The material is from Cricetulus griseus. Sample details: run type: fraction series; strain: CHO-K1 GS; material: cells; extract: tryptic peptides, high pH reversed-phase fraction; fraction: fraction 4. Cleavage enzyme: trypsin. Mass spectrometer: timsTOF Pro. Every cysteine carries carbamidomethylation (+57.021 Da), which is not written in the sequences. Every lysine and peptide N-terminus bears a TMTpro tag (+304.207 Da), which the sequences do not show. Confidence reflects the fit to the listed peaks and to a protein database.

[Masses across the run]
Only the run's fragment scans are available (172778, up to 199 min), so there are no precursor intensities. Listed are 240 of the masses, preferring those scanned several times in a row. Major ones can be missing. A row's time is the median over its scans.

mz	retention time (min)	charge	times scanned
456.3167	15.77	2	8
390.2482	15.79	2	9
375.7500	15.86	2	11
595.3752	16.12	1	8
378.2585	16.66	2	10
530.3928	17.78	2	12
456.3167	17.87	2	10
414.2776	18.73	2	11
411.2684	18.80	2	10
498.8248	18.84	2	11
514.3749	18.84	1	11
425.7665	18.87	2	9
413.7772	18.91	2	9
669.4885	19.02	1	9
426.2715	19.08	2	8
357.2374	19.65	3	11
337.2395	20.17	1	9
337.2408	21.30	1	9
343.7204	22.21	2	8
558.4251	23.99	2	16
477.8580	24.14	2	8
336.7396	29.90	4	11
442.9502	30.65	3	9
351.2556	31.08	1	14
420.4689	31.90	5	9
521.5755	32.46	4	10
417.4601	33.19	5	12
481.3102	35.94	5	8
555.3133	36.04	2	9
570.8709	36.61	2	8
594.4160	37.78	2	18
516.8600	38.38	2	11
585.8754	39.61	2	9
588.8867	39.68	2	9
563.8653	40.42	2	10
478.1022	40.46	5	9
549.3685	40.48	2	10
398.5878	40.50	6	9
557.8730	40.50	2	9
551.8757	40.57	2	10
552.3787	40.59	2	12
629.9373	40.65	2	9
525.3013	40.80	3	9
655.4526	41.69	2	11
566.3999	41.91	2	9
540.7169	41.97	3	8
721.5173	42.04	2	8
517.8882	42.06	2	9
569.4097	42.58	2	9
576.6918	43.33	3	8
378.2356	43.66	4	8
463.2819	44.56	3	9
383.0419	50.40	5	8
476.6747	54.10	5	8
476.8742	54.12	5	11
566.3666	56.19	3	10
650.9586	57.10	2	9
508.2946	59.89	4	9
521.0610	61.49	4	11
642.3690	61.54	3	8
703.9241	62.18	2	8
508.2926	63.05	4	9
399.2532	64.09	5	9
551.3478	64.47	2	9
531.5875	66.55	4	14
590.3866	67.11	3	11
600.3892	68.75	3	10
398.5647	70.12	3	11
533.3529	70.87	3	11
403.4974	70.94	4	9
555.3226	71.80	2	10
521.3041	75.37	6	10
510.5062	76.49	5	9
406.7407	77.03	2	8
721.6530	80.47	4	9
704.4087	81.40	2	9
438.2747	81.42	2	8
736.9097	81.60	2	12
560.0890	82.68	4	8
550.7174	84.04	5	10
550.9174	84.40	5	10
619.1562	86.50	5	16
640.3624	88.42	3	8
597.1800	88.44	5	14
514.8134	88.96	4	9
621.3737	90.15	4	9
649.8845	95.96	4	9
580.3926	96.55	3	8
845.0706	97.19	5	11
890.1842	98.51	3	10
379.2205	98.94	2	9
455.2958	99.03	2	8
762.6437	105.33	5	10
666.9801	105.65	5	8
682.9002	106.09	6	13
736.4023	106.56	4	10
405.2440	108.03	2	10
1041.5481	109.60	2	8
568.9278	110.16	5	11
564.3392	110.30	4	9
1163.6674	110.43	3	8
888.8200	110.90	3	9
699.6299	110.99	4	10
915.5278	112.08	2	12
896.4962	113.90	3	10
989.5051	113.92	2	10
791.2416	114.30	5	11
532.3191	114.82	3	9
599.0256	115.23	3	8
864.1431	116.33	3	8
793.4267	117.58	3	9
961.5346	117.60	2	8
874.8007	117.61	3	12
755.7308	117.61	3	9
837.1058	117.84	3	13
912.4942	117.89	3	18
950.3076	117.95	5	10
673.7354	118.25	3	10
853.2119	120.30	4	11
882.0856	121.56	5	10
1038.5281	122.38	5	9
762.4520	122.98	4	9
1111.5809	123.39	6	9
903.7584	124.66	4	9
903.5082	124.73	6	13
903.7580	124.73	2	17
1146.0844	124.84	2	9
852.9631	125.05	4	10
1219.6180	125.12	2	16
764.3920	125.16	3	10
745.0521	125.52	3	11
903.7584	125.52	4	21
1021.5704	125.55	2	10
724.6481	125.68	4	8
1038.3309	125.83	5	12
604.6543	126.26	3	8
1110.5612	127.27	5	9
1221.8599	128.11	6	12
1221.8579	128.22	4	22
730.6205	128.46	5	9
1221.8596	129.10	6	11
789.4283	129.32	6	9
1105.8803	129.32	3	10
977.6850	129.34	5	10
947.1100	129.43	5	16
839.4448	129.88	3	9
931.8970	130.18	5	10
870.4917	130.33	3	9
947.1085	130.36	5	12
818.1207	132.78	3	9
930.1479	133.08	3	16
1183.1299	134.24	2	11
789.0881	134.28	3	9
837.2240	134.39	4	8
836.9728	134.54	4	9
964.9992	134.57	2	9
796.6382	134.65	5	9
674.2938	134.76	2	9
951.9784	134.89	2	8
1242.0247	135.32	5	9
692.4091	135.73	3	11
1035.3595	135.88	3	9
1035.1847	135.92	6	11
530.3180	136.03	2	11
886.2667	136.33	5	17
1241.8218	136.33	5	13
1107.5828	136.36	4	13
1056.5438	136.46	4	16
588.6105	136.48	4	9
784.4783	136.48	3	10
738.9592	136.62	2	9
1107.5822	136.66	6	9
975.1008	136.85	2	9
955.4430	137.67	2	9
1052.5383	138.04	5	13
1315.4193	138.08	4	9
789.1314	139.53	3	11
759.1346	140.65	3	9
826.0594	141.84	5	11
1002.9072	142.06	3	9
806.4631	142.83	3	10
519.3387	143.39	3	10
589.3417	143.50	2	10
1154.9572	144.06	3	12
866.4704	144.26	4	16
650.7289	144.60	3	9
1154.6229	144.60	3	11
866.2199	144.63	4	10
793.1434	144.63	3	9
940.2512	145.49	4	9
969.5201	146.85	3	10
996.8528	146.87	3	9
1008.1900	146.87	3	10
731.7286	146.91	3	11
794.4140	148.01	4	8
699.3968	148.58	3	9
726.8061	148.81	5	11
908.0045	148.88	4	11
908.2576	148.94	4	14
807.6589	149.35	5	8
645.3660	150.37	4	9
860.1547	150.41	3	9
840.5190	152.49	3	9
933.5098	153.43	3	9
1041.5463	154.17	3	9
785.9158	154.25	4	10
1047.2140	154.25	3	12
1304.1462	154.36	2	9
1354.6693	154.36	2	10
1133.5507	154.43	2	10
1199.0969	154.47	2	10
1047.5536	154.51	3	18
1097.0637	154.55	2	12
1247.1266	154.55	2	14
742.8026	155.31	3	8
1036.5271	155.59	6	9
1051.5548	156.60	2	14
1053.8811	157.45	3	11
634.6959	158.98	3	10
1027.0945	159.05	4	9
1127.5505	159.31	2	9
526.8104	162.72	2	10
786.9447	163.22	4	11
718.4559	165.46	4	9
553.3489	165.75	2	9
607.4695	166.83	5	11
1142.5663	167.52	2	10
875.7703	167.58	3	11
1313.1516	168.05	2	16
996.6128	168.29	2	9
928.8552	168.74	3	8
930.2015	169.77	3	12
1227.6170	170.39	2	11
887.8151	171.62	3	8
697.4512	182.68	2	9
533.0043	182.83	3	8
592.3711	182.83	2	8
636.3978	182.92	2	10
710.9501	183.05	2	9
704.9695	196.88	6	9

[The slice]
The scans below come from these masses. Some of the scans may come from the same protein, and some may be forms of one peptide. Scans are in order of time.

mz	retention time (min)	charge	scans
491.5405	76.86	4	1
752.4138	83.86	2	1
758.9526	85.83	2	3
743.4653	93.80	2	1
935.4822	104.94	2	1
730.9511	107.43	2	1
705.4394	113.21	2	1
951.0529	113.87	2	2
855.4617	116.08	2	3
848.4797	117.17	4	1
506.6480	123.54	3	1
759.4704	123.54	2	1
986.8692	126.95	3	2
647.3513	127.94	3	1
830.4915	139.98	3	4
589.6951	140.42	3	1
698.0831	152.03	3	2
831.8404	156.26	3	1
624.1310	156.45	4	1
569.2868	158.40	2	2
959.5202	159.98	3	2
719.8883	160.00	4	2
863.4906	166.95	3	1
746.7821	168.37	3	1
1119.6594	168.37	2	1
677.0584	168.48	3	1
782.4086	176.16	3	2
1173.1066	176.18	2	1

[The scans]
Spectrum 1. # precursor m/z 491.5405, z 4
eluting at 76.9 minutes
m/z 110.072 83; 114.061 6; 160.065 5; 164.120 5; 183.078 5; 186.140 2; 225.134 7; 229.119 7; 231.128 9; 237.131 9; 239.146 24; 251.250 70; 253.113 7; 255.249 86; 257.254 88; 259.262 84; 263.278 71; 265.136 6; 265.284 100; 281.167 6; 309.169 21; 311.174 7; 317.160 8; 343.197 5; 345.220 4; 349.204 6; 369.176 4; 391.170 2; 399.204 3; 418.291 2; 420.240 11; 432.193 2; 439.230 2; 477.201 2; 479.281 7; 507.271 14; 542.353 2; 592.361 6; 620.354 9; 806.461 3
Explained peaks: none
Rank 1: none found

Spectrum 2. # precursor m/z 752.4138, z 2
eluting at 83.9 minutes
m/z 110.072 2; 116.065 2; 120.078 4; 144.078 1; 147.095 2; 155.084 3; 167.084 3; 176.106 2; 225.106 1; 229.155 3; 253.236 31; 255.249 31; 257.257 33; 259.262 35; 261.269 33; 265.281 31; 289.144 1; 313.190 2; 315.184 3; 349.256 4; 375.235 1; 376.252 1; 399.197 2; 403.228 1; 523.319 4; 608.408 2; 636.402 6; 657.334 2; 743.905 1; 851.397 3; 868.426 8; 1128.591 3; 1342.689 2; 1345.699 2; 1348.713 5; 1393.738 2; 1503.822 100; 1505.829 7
Explained peaks: 120.078: immonium F, 376.252: b1, 399.197: y4-NH3, 523.319: b2, 608.408: a3, 636.402: b3, 657.334: y7, 743.905: parent-NH3^2, 851.397: y9-NH3, 868.426: y9, 1128.591: y11, 1503.822: parent
Rank 1: AFIPNGPSPGSR
Reliability: 90%
Other contenders: none found
Source protein: Phospholipase B-like (Plbd2, G3I6T1)

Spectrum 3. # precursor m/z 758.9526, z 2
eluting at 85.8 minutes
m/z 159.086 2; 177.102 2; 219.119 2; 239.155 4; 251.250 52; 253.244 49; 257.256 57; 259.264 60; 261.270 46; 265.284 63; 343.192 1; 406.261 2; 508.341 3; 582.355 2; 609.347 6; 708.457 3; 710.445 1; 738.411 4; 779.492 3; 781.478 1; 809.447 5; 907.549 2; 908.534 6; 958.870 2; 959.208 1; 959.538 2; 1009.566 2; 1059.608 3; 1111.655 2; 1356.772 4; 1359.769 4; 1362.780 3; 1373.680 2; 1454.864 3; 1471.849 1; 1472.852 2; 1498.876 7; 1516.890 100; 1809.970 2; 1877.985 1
Explained peaks: 406.261: b1, 508.341: y2, 582.355: a3, 708.457: y4, 738.411: b4, 779.492: y5, 809.447: b5, 907.549: y6, 1009.566: b7, 1111.655: y8, 1516.890: parent
Rank 1: TGFQAVTGK
Reliability: 90%
Other contenders: none found
Source protein: Eukaryotic translation initiation factor 2 subunit 2 (Eif2s2, A0A8C2QCM5)

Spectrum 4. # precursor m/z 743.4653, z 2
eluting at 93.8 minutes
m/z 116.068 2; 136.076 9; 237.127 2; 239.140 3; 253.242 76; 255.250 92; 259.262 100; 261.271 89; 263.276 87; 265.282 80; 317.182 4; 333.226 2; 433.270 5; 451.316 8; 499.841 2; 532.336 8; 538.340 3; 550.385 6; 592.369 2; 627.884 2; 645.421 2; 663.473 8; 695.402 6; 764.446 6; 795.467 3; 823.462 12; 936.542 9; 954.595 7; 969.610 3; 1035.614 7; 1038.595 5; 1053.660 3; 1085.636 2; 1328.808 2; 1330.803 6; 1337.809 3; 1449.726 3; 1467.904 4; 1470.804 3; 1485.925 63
Explained peaks: 136.076: immonium Y, 433.270: b1, 451.316: y1, 532.336: b2, 550.385: y2, 663.473: y3, 695.402: b3, 795.467: a4, 823.462: b4, 936.542: b5, 954.595: y5, 1035.614: b6, 1053.660: y6, 1485.925: parent
Rank 1: QVYQIVK
Reliability: 85%
Other contenders: something else - 15%
Source protein: N-acetylneuraminate-9-phosphate synthase (I79_006290, G3H7F9)

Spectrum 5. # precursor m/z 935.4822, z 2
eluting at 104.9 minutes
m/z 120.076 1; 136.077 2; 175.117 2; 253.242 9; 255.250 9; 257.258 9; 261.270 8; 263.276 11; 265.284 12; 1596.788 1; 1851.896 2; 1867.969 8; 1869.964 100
Explained peaks: 136.077: immonium Y, 175.117: y1, 1596.788: b12, 1869.964: parent
Rank 1: YLSSTTGFGTNYVR
Reliability: 60%
Other contenders: something else - 40%
Source protein: 3-keto-steroid reductase/17-beta-hydroxysteroid dehydrogenase 7 (Hsd17b7, A0A8C2M2F1), if the peptide is right

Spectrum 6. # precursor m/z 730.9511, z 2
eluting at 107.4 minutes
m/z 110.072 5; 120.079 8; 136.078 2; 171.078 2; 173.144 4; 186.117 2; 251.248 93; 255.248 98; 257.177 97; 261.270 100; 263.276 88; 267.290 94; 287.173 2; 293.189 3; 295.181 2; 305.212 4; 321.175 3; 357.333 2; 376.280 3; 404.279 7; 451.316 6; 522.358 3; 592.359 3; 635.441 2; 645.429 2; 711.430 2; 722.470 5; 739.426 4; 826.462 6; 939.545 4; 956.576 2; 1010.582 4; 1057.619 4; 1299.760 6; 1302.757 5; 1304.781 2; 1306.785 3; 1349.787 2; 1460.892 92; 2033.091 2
Explained peaks: 120.079: immonium F, 305.212: tag ion, 404.279: b1, 451.316: y1, 522.358: y2, 592.359: b3, 635.441: y3, 711.430: a4, 722.470: y4, 739.426: b4, 826.462: b5, 939.545: b6, 956.576: y6, 1010.582: b7, 1057.619: y7, 1460.892: parent
Rank 1: VTSFSLAK
Reliability: 90%
Other contenders: none found
Source protein: Phospholipase B-like (Plbd2, G3I6T1)

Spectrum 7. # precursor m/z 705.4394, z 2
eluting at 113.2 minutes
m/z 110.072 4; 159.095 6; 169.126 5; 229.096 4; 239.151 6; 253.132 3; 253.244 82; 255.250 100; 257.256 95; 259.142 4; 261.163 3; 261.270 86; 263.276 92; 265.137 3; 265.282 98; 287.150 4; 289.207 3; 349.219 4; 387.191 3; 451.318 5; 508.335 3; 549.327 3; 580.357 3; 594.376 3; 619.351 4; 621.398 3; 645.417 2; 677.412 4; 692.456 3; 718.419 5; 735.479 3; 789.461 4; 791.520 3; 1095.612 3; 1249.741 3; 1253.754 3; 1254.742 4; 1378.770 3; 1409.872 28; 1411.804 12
Explained peaks: 451.318: y1, 508.335: y2, 619.351: b3, 692.456: y4, 718.419: b4, 789.461: b5, 791.520: y5, 1409.872: parent
Rank 1: GWAVALGK
Reliability: 40%
Other contenders: LYHALGK - 35%; something else - 25%
The evidence is split between these peptides.
Source protein: 2'-deoxynucleoside 5'-phosphate N-hydrolase 1 (Dnph1, G3HYT5), if the peptide is right

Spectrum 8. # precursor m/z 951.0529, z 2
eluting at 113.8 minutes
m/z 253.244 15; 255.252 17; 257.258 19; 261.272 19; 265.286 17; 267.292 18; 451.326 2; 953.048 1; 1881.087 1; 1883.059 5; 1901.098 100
Explained peaks: 451.326: y1, 1901.098: parent
Rank 1: LSLGSGSCSAIIK
Reliability: 60%
Other contenders: something else - 40%
Source protein: Phospholipase B-like (Plbd2, G3I6T1), if the peptide is right

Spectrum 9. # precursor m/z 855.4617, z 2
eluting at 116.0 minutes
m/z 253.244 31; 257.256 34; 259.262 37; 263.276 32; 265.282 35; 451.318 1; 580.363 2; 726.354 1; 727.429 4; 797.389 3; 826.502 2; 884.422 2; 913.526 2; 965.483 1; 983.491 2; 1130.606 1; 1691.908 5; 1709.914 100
Explained peaks: 451.318: y1, 580.363: y2, 726.354: b3, 727.429: y3, 797.389: b4, 826.502: y4, 884.422: b5, 913.526: y5, 965.483: b6-H2O, 983.491: b6, 1709.914: parent
Rank 1: NCFASVFEK
Reliability: 90%
Other contenders: none found
Source protein: Arp2/3 complex 34 kDa subunit (Arpc2, A0A8C2MSM0)

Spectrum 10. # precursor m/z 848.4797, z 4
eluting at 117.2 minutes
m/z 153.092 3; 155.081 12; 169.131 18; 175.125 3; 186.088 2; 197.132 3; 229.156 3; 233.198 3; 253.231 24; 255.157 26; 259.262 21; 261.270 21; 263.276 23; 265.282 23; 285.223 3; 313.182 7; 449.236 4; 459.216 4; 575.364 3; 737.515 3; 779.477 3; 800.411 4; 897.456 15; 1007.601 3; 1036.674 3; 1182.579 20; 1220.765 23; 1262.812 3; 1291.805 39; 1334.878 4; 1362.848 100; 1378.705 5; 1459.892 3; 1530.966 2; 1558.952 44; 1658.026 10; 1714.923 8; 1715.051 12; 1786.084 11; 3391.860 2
Explained peaks: 155.081: internal PG, 186.088: internal QG, 449.236: y8^2, 575.364: b6^2, 737.515: b1, 800.411: y7, 897.456: y8, 1182.579: y11, 1220.765: b7, 1291.805: b8, 1362.848: b9, 1378.705: y13, 1459.892: b10, 1530.966: a11, 1558.952: b11, 1658.026: b12, 1715.051: b13, 1786.084: b14
Rank 1: KAVQGGAAAPVVGAVQPVPGMPPMTQAPR
Reliability: 99%
Other contenders: none found
Source protein: U1 small nuclear ribonucleoprotein A (Snrpa, A0A3L7H6Q2)

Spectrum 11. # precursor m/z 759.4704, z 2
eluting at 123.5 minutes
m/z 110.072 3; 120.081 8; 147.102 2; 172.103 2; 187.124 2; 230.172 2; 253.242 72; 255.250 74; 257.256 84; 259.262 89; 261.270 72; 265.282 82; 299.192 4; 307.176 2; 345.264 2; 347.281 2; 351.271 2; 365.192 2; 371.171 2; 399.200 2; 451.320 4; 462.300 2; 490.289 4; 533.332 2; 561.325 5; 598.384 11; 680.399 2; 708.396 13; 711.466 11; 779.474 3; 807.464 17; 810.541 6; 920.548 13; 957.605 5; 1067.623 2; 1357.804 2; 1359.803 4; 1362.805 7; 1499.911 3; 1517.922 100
Explained peaks: 120.081: immonium F, 451.320: y1, 462.300: a2, 490.289: b2, 533.332: a3, 561.325: b3, 598.384: y2, 680.399: a4, 708.396: b4, 711.466: y3, 779.474: a5, 807.464: b5, 810.541: y4, 920.548: b6, 957.605: y5, 1067.623: b7, 1517.922: parent
Rank 1: GQAFVIFK
Reliability: 85%
Other contenders: something else - 15%
Source protein: U1 small nuclear ribonucleoprotein A (Snrpa, A0A3L7H6Q2)

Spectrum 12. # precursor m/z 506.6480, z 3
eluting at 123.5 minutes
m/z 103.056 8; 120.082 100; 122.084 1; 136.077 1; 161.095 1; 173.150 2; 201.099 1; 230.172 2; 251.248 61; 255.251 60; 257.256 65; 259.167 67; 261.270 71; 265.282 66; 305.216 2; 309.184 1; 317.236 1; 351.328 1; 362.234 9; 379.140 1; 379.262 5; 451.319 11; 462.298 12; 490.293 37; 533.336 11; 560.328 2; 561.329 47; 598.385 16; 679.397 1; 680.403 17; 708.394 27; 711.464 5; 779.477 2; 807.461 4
The same neutral mass as scan 11, at another charge and at about the same time. The peaks in common include that scan's b2, b3, b4, b5, y1, y2 and y3.
Explained peaks: 120.082: immonium F, 362.234: b1, 451.319: y1, 462.298: a2, 490.293: b2, 533.336: a3, 561.329: b3, 598.385: y2, 680.403: a4, 708.394: b4, 711.464: y3, 807.461: b5
Rank 1: GQAFVIFK
Reliability: 95%
Other contenders: none found
Source protein: U1 small nuclear ribonucleoprotein A (Snrpa, A0A3L7H6Q2)

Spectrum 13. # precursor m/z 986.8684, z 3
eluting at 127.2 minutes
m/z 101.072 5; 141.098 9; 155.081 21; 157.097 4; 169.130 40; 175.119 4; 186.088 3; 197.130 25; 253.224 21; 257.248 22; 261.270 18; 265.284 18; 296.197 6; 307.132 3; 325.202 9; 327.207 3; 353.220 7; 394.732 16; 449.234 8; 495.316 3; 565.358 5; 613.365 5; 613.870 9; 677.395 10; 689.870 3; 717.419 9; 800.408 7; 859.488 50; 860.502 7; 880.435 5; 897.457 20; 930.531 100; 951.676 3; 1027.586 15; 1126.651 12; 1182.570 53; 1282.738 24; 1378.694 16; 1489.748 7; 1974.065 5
Compared with scan 10, this peptide measures about 432.31 Da lighter. The peaks in common include that scan's y7, y8, y8^2, y11 and y13. Shifted by that mass: scan 10's b8 to 859.488 (b7 here), b9 to 930.531 (b8 here), b10 to 1027.586 (b9 here), b11 to 1126.651 (b10 here), b13 to 1282.738 (b12 here).
Explained peaks: 101.072: immonium Q, 155.081: internal PG, 157.097: internal VG, 175.119: y1, 186.088: internal QG, 197.130: internal PV, 296.197: internal PVV, 353.220: internal PVVG, 449.234: y8^2, 717.419: b5, 800.408: y7, 859.488: b7, 880.435: y8-NH3, 897.457: y8, 930.531: b8, 1027.586: b9, 1126.651: b10, 1182.570: y11, 1282.738: b12, 1378.694: y13
Rank 1: AVQGGAAAPVVGAVQPVPGMPPMTQAPR
Reliability: 90%
Other contenders: none found
Source protein: U1 small nuclear ribonucleoprotein A (Snrpa, A0A3L7H6Q2)

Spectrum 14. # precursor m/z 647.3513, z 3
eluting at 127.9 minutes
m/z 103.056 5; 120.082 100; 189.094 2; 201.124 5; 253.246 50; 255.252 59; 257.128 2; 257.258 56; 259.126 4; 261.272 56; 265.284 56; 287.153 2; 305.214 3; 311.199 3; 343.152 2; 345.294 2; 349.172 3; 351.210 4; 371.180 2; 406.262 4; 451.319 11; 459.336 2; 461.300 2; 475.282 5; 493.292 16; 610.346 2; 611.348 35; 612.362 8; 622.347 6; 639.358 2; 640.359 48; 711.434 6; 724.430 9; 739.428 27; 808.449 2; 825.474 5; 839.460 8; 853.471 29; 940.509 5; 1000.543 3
Explained peaks: 120.082: immonium F, 305.214: tag ion, 406.262: b1, 451.319: y1, 475.282: b2-H2O, 493.292: b2, 611.348: y2, 612.362: a3, 622.347: b3-H2O, 640.359: b3, 711.434: a4, 724.430: y3, 739.428: b4, 825.474: a5, 839.460: y4, 853.471: b5, 940.509: y5, 1000.543: b6
Rank 1: TSFVNFTDICK
Reliability: 99%
Other contenders: none found
Source protein: Eukaryotic translation initiation factor 2 subunit 2 (Eif2s2, A0A8C2QCM5)

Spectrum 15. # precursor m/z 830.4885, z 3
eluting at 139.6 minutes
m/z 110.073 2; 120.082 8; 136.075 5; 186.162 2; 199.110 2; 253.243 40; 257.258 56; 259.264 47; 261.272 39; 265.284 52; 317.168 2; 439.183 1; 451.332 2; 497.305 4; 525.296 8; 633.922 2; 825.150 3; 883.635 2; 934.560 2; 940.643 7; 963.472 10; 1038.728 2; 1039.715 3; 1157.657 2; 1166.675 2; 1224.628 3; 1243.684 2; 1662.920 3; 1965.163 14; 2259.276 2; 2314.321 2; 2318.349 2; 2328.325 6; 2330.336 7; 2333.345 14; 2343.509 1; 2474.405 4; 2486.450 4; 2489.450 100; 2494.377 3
Explained peaks: 120.082: immonium F, 136.075: immonium Y, 497.305: a2, 525.296: b2, 633.922: y6^2, 934.560: y11^2, 940.643: y3, 963.472: b6, 1039.715: y4, 1965.163: y12, 2489.450: parent
Rank 1: GYPPEDIFNLVGKK
Reliability: 90%
Other contenders: none found
Source protein: N-acetylneuraminate-9-phosphate synthase (I79_006290, G3H7F9)

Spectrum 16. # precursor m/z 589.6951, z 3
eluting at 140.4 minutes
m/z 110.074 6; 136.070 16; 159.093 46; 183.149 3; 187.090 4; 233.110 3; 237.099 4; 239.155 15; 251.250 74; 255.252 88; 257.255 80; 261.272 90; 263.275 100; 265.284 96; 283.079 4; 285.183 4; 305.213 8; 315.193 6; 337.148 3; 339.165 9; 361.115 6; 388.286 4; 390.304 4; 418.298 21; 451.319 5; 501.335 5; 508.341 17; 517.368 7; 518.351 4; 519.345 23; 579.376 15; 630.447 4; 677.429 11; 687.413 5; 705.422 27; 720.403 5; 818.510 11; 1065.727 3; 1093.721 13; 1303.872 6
Explained peaks: 305.213: tag ion, 390.304: a1, 418.298: b1, 451.319: y1, 508.341: y2, 517.368: b2, 630.447: b3
Rank 1: IVLLGDMNVGK
Reliability: 90%
Other contenders: none found
Source protein: Ras-related protein Rab-20 (Rab20, G3I1T6)

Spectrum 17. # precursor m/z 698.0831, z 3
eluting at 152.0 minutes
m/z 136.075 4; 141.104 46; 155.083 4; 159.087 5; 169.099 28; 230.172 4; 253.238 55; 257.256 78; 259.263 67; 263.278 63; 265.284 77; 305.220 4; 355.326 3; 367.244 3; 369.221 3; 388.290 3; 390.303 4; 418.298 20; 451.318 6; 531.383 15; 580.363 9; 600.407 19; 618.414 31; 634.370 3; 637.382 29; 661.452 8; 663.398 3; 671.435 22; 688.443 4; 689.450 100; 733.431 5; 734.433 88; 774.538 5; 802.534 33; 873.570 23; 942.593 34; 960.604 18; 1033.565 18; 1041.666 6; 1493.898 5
Explained peaks: 155.083: internal PG, 390.303: a1, 418.298: b1, 451.318: y1, 531.383: b2, 580.363: y2, 600.407: b3-H2O, 618.414: b3, 637.382: y3, 661.452: a4, 671.435: b4-H2O, 689.450: b4, 734.433: y4, 774.538: a5, 802.534: b5, 873.570: b6, 942.593: b7-H2O, 960.604: b7, 1033.565: y7, 1041.666: b8-H2O
Rank 1: LISALASVPAMPGEK
Reliability: 99%
Other contenders: none found
Source protein: N-acyl-aliphatic-L-amino acid amidohydrolase (LOC100765707, A0A9J7FXR7)

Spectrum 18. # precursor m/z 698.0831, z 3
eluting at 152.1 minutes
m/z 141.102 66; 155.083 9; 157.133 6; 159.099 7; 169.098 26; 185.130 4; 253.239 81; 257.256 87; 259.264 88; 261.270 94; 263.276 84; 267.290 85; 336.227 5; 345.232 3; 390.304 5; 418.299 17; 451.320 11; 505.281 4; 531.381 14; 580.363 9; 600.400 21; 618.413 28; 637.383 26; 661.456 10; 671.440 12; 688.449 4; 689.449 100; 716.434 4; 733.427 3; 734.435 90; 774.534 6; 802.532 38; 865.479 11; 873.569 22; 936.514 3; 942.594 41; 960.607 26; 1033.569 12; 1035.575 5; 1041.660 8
The same precursor as scan 17 and at about the same time. Shared peaks include that scan's b5, b6, b7, y1, y2, y3, y4 and y7.
Explained peaks: 141.102: internal PA-CO, 155.083: internal PG, 157.133: internal AL-CO, 169.098: internal PA, 185.130: internal AL, 390.304: a1, 418.299: b1, 451.320: y1, 531.381: b2, 580.363: y2, 600.400: b3-H2O, 618.413: b3, 637.383: y3, 661.456: a4, 671.440: b4-H2O, 689.449: b4, 716.434: y4-H2O, 734.435: y4, 802.532: b5, 865.479: y5, 873.569: b6, 936.514: y6, 942.594: b7-H2O, 960.607: b7, 1033.569: y7, 1041.660: b8-H2O
Rank 1: LISALASVPAMPGEK
Reliability: 99%
Other contenders: none found
Source protein: N-acyl-aliphatic-L-amino acid amidohydrolase (LOC100765707, A0A9J7FXR7)

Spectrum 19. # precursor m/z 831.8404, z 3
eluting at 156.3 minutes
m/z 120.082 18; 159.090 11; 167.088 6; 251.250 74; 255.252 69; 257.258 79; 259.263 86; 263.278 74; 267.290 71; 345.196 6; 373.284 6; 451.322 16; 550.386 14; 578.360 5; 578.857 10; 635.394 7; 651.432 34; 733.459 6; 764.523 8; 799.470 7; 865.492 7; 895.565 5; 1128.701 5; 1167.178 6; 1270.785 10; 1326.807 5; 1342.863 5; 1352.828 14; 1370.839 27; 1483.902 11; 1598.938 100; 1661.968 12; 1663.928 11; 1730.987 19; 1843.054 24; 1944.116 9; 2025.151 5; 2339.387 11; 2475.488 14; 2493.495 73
Explained peaks: 451.322: y1, 550.386: y2, 578.857: b8^2, 635.394: b9^2, 651.432: y3, 733.459: b11-H2O^2, 764.523: y4, 865.492: b13^2, 895.565: y5, 1352.828: b10-H2O, 1370.839: b10, 1483.902: b11, 1598.938: b12, 1843.054: b14, 1944.116: b15, 2025.151: b16-H2O, 2493.495: parent
Rank 1: VRIPEGTVLTLDMLTVK
Reliability: 99%
Other contenders: none found
Source protein: N-acetylneuraminate-9-phosphate synthase (I79_006290, G3H7F9)

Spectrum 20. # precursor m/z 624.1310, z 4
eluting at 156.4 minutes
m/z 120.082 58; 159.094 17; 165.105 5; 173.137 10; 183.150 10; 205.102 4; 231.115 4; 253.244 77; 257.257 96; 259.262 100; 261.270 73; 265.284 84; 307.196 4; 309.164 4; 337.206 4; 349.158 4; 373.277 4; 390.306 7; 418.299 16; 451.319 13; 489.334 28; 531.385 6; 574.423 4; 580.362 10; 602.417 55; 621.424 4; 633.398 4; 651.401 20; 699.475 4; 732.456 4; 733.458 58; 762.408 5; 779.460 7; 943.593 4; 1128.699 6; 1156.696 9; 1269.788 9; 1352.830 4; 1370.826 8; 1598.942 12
Same neutral mass as scan 19, in a different charge state and at about the same time. The peaks in common include scan 19's b10, b12 and y1.
Explained peaks: 451.319: y1, 733.458: b11-H2O^2, 1128.699: a8, 1156.696: b8, 1269.788: b9, 1352.830: b10-H2O, 1370.826: b10, 1598.942: b12
Rank 1: VRIPEGTVLTLDMLTVK
Reliability: 90%
Other contenders: none found
Source protein: N-acetylneuraminate-9-phosphate synthase (I79_006290, G3H7F9)
Probably co-isolated: IALMPLFQAEK [z=3] - 489.334: b2, 580.362: y2, 602.417: b3, 651.401: y3, 779.460: y4, 943.593: b6

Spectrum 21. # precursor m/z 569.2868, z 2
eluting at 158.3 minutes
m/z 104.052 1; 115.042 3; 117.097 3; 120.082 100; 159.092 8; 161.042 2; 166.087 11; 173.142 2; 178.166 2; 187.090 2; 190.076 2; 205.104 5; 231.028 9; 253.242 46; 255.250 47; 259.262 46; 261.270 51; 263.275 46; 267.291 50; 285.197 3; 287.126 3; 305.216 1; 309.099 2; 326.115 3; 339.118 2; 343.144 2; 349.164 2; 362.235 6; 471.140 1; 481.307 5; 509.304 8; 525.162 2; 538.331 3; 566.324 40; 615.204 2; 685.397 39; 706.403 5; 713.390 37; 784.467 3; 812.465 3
Explained peaks: none
Rank 1: unknown

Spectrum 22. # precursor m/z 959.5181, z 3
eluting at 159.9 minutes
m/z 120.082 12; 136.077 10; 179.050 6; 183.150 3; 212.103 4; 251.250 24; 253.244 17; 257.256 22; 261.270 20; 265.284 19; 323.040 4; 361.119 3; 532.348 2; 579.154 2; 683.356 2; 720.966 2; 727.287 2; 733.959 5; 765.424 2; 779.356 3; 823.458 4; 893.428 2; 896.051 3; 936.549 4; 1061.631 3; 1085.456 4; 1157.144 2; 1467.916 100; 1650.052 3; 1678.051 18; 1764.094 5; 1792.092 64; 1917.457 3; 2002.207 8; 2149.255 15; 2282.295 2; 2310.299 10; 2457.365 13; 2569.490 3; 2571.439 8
Against scan 4, the neutral mass is about 1390.62 Da heavier. The peaks in common include that scan's b2, b4 and b5.
Explained peaks: 120.082: immonium F, 136.077: immonium Y, 179.050: y1, 212.103: internal NP, 532.348: b2, 683.356: internal PLNPNF, 727.287: y5, 779.356: internal PNFCFL, 823.458: b4, 936.549: b5, 1085.456: y8, 1467.916: b7, 1650.052: a9, 1678.051: b9, 1792.092: b10, 2282.295: a14, 2310.299: b14, 2457.365: b15
Rank 1: QVYQIVKPLNPNFCFLQC
Reliability: 99%
Other contenders: none found
Source protein: N-acetylneuraminate-9-phosphate synthase (I79_006290, G3H7F9)

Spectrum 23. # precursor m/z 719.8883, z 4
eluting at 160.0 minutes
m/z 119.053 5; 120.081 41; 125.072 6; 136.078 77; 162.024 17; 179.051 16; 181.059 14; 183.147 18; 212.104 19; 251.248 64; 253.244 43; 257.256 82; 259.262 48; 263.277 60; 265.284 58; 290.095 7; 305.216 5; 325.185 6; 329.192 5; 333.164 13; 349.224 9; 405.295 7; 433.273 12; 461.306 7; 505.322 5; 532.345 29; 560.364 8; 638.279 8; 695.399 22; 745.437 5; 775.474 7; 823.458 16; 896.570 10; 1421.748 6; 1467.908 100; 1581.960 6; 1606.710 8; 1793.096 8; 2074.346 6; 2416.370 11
The same neutral mass as scan 22, in a different charge state and at about the same time. The peaks in common include scan 22's b2, b4, b7 and y1.
Explained peaks: 120.081: immonium F, 136.078: immonium Y, 179.051: y1, 305.216: tag ion, 325.185: internal PLN, 433.273: b1, 532.345: b2, 695.399: b3, 823.458: b4, 896.570: b10^2, 1467.908: b7
Rank 1: QVYQIVKPLNPNFCFLQC
Reliability: 80%
Other contenders: something else - 20%
Source protein: N-acetylneuraminate-9-phosphate synthase (I79_006290, G3H7F9), if the peptide is right

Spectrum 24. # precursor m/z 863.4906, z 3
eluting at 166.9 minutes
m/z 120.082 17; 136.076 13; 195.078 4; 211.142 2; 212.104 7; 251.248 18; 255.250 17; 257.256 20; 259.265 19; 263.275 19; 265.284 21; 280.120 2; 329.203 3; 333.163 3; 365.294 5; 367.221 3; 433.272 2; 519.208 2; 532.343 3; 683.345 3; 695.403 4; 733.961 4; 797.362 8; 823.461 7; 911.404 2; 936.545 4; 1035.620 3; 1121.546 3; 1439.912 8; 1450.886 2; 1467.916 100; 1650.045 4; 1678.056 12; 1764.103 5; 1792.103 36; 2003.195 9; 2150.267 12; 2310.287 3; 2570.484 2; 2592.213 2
Relative to scan 22, the neutral mass is about 288.08 Da lighter. Recurring here: that scan's b2, b4, b5, b7, b9, b10 and b14. Shifted by that mass: scan 22's y8 to 797.362 (y6 here).
Explained peaks: 120.082: immonium F, 136.076: immonium Y, 211.142: internal PL, 212.104: internal NP, 433.272: b1, 532.343: b2, 695.403: b3, 797.362: y6, 823.461: b4, 911.404: y7, 936.545: b5, 1035.620: b6, 1121.546: y9, 1439.912: a7, 1450.886: b7-NH3, 1467.916: b7, 1678.056: b9, 1764.103: a10, 1792.103: b10, 2003.195: b12, 2150.267: b13, 2310.287: b14
Rank 1: QVYQIVKPLNPNFCFL
Reliability: 99%
Other contenders: none found
Source protein: N-acetylneuraminate-9-phosphate synthase (I79_006290, G3H7F9)

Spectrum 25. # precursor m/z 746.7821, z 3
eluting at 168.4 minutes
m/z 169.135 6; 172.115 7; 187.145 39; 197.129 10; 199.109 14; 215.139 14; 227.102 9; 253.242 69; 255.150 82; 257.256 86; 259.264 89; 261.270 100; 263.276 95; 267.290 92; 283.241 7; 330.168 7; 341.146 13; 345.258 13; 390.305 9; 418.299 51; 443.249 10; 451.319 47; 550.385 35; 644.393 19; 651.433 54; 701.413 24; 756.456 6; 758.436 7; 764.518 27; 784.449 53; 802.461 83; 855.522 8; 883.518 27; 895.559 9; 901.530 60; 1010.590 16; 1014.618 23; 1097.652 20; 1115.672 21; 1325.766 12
Relative to scan 20, the neutral mass is about 255.17 Da lighter. Recurring here: scan 20's y1. Moved by the same mass: scan 20's b8 to 901.530 (b6 here), b9 to 1014.618 (b7 here), b10 to 1115.672 (b8 here).
Explained peaks: 187.145: internal LT-CO, 197.129: internal LT-H2O, 199.109: internal PE-CO, 215.139: internal LT, 227.102: internal PE, 330.168: internal TLD, 390.305: a1, 418.299: b1, 443.249: internal LTLD, 451.319: y1, 550.385: y2, 644.393: b3, 651.433: y3, 701.413: b4, 764.518: y4, 784.449: b5-H2O, 802.461: b5, 883.518: b6-H2O, 895.559: y5, 901.530: b6, 1010.590: y6, 1014.618: b7, 1097.652: b8-H2O, 1115.672: b8, 1325.766: b10-H2O
Rank 1: IPEGTVLTLDMLTVK
Reliability: 99%
Other contenders: none found
Source protein: N-acetylneuraminate-9-phosphate synthase (I79_006290, G3H7F9)

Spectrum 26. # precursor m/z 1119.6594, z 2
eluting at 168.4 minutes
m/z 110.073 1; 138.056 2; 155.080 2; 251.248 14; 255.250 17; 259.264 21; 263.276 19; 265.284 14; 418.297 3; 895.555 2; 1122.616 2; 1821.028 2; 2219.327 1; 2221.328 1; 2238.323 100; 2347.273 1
Explained peaks: 418.297: b1, 895.555: y5, 1821.028: y14, 2238.323: parent
Rank 1: IPEGTVLTLDMLTVK
Reliability: 60%
Other contenders: something else - 40%
Source protein: N-acetylneuraminate-9-phosphate synthase (I79_006290, G3H7F9), if the peptide is right

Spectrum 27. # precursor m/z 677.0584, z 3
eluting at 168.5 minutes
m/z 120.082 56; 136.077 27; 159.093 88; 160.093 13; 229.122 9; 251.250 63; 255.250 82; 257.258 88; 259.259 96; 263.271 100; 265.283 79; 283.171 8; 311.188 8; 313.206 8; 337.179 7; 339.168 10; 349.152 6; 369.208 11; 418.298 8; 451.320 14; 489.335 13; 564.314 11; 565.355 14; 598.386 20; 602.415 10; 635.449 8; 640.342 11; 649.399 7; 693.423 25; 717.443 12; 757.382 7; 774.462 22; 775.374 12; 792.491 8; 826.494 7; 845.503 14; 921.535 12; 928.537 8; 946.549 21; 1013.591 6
Explained peaks: 120.082: immonium F, 159.093: immonium W, 418.298: b1, 451.320: y1, 489.335: b2, 598.386: y2, 602.415: b3, 717.443: b4, 774.462: b5, 826.494: y4, 845.503: b6, 928.537: b7-H2O, 946.549: b7
Rank 1: LALDGATWADIFK
Reliability: 99%
Other contenders: none found
Source protein: Phospholipase B-like (Plbd2, G3I6T1)

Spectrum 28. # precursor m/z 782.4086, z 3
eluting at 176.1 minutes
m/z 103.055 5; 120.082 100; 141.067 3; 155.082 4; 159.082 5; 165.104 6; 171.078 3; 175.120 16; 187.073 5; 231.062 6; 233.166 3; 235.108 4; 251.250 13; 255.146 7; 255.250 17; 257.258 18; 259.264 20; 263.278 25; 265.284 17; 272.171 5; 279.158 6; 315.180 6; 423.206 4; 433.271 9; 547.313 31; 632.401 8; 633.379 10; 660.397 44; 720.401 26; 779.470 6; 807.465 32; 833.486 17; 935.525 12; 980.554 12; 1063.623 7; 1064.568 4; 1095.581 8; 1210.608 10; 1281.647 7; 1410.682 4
Explained peaks: 120.082: immonium F, 175.120: y1, 187.073: internal AD, 231.062: internal DD, 255.146: y2-NH3, 272.171: y2, 433.271: b1, 547.313: b2, 632.401: a3, 660.397: b3, 720.401: y6, 779.470: a4, 807.465: b4, 833.486: y7, 935.525: b5, 980.554: y8, 1064.568: b6, 1095.581: y9, 1210.608: y10, 1281.647: y11, 1410.682: y12
Rank 1: QNLFQEADDFLSTFLPR
Reliability: 99%
Other contenders: none found
Source protein: Proteasome activator complex subunit 2 (Psme2, G3HDE3)

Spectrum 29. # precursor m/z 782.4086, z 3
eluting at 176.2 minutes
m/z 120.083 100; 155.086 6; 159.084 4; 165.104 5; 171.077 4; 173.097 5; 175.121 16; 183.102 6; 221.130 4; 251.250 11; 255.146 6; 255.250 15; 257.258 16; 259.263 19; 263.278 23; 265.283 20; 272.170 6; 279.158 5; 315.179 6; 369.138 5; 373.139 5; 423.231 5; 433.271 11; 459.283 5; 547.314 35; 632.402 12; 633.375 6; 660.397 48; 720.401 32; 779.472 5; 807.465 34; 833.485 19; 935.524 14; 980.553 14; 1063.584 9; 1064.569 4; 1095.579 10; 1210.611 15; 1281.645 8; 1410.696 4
Same precursor as scan 28 and at about the same time. Recurring here: that scan's y2, y6, y7, y8, y9, y10, y11 and y12.
Explained peaks: 175.121: y1, 255.146: y2-NH3, 272.170: y2, 433.271: b1, 547.314: b2, 632.402: a3, 633.375: y5, 660.397: b3, 720.401: y6, 779.472: a4, 807.465: b4, 833.485: y7, 935.524: b5, 980.553: y8, 1064.569: b6, 1095.579: y9, 1210.611: y10, 1281.645: y11, 1410.696: y12
Rank 1: QNLFQEADDFLSTFLPR
Reliability: 99%
Other contenders: none found
Source protein: Proteasome activator complex subunit 2 (Psme2, G3HDE3)

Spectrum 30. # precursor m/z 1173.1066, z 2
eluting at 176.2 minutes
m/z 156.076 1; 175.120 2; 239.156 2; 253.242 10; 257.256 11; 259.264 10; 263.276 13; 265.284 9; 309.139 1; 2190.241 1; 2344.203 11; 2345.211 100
Explained peaks: 175.120: y1, 2345.211: parent
Rank 1: QNLFQEADDFLSTFLPR
Reliability: 60%
Other contenders: something else - 40%
Source protein: Proteasome activator complex subunit 2 (Psme2, G3HDE3), if the peptide is right

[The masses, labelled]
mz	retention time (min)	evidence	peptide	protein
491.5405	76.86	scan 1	unlabelled	-
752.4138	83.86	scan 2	AFIPNGPSPGSR	Plbd2
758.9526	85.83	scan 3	TGFQAVTGK	Eif2s2
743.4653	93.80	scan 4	QVYQIVK	N-acetylneuraminate-9-phosphate synthase (G3H7F9)
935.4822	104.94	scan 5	YLSSTTGFGTNYVR (uncertain)	Hsd17b7, if the peptide is right
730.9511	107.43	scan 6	VTSFSLAK	Plbd2
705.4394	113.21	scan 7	GWAVALGK (only a guess)	Dnph1, if the peptide is right
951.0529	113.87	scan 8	LSLGSGSCSAIIK (uncertain)	Plbd2, if the peptide is right
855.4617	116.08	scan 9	NCFASVFEK	Arpc2
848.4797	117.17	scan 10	KAVQGGAAAPVVGAVQPVPGMPPMTQAPR	Snrpa
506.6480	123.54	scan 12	GQAFVIFK	Snrpa
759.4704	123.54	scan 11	GQAFVIFK	Snrpa
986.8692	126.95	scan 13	AVQGGAAAPVVGAVQPVPGMPPMTQAPR	Snrpa
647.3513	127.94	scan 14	TSFVNFTDICK	Eif2s2
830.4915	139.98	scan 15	GYPPEDIFNLVGKK	N-acetylneuraminate-9-phosphate synthase (G3H7F9)
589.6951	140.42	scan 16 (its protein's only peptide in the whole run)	IVLLGDMNVGK	Rab20 (rests on one peptide)
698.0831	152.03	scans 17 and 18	LISALASVPAMPGEK	N-acyl-aliphatic-L-amino acid amidohydrolase (A0A9J7FXR7)
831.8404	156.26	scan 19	VRIPEGTVLTLDMLTVK	N-acetylneuraminate-9-phosphate synthase (G3H7F9)
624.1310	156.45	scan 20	VRIPEGTVLTLDMLTVK	N-acetylneuraminate-9-phosphate synthase (G3H7F9)
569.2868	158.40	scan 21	unlabelled	-
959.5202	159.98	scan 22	QVYQIVKPLNPNFCFLQC	N-acetylneuraminate-9-phosphate synthase (G3H7F9)
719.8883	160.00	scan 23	QVYQIVKPLNPNFCFLQC (uncertain)	N-acetylneuraminate-9-phosphate synthase (G3H7F9), if the peptide is right
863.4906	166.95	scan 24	QVYQIVKPLNPNFCFL	N-acetylneuraminate-9-phosphate synthase (G3H7F9)
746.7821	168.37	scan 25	IPEGTVLTLDMLTVK	N-acetylneuraminate-9-phosphate synthase (G3H7F9)
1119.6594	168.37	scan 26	IPEGTVLTLDMLTVK (uncertain)	N-acetylneuraminate-9-phosphate synthase (G3H7F9), if the peptide is right
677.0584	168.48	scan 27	LALDGATWADIFK	Plbd2
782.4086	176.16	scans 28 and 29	QNLFQEADDFLSTFLPR	Psme2
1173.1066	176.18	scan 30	QNLFQEADDFLSTFLPR (uncertain)	Psme2, if the peptide is right

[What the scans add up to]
- Scans 2, 6 and 27: 3 peptides of Phospholipase B-like (Plbd2, G3I6T1). These scans cover residues 351-363, 381-392 and 531-538 of its 585 residues. Scan 8 may belong here too.
- Scans 3 and 14: 2 peptides of Eukaryotic translation initiation factor 2 subunit 2 (Eif2s2, A0A8C2QCM5). These scans cover residues 219-229 and 318-326 of its 335 residues.
- Scans 4, 15, 19, 20, 22, 24 and 25: 6 peptides of N-acetylneuraminate-9-phosphate synthase (I79_006290, G3H7F9). These scans cover residues 168-185, 300-316 and 322-335 of its 360 residues. Scans 23 and 26 may belong here too.
- Scans 10, 11, 12 and 13: 3 peptides of U1 small nuclear ribonucleoprotein A (Snrpa, A0A3L7H6Q2). These scans cover residues 53-60 and 123-151 of its 281 residues.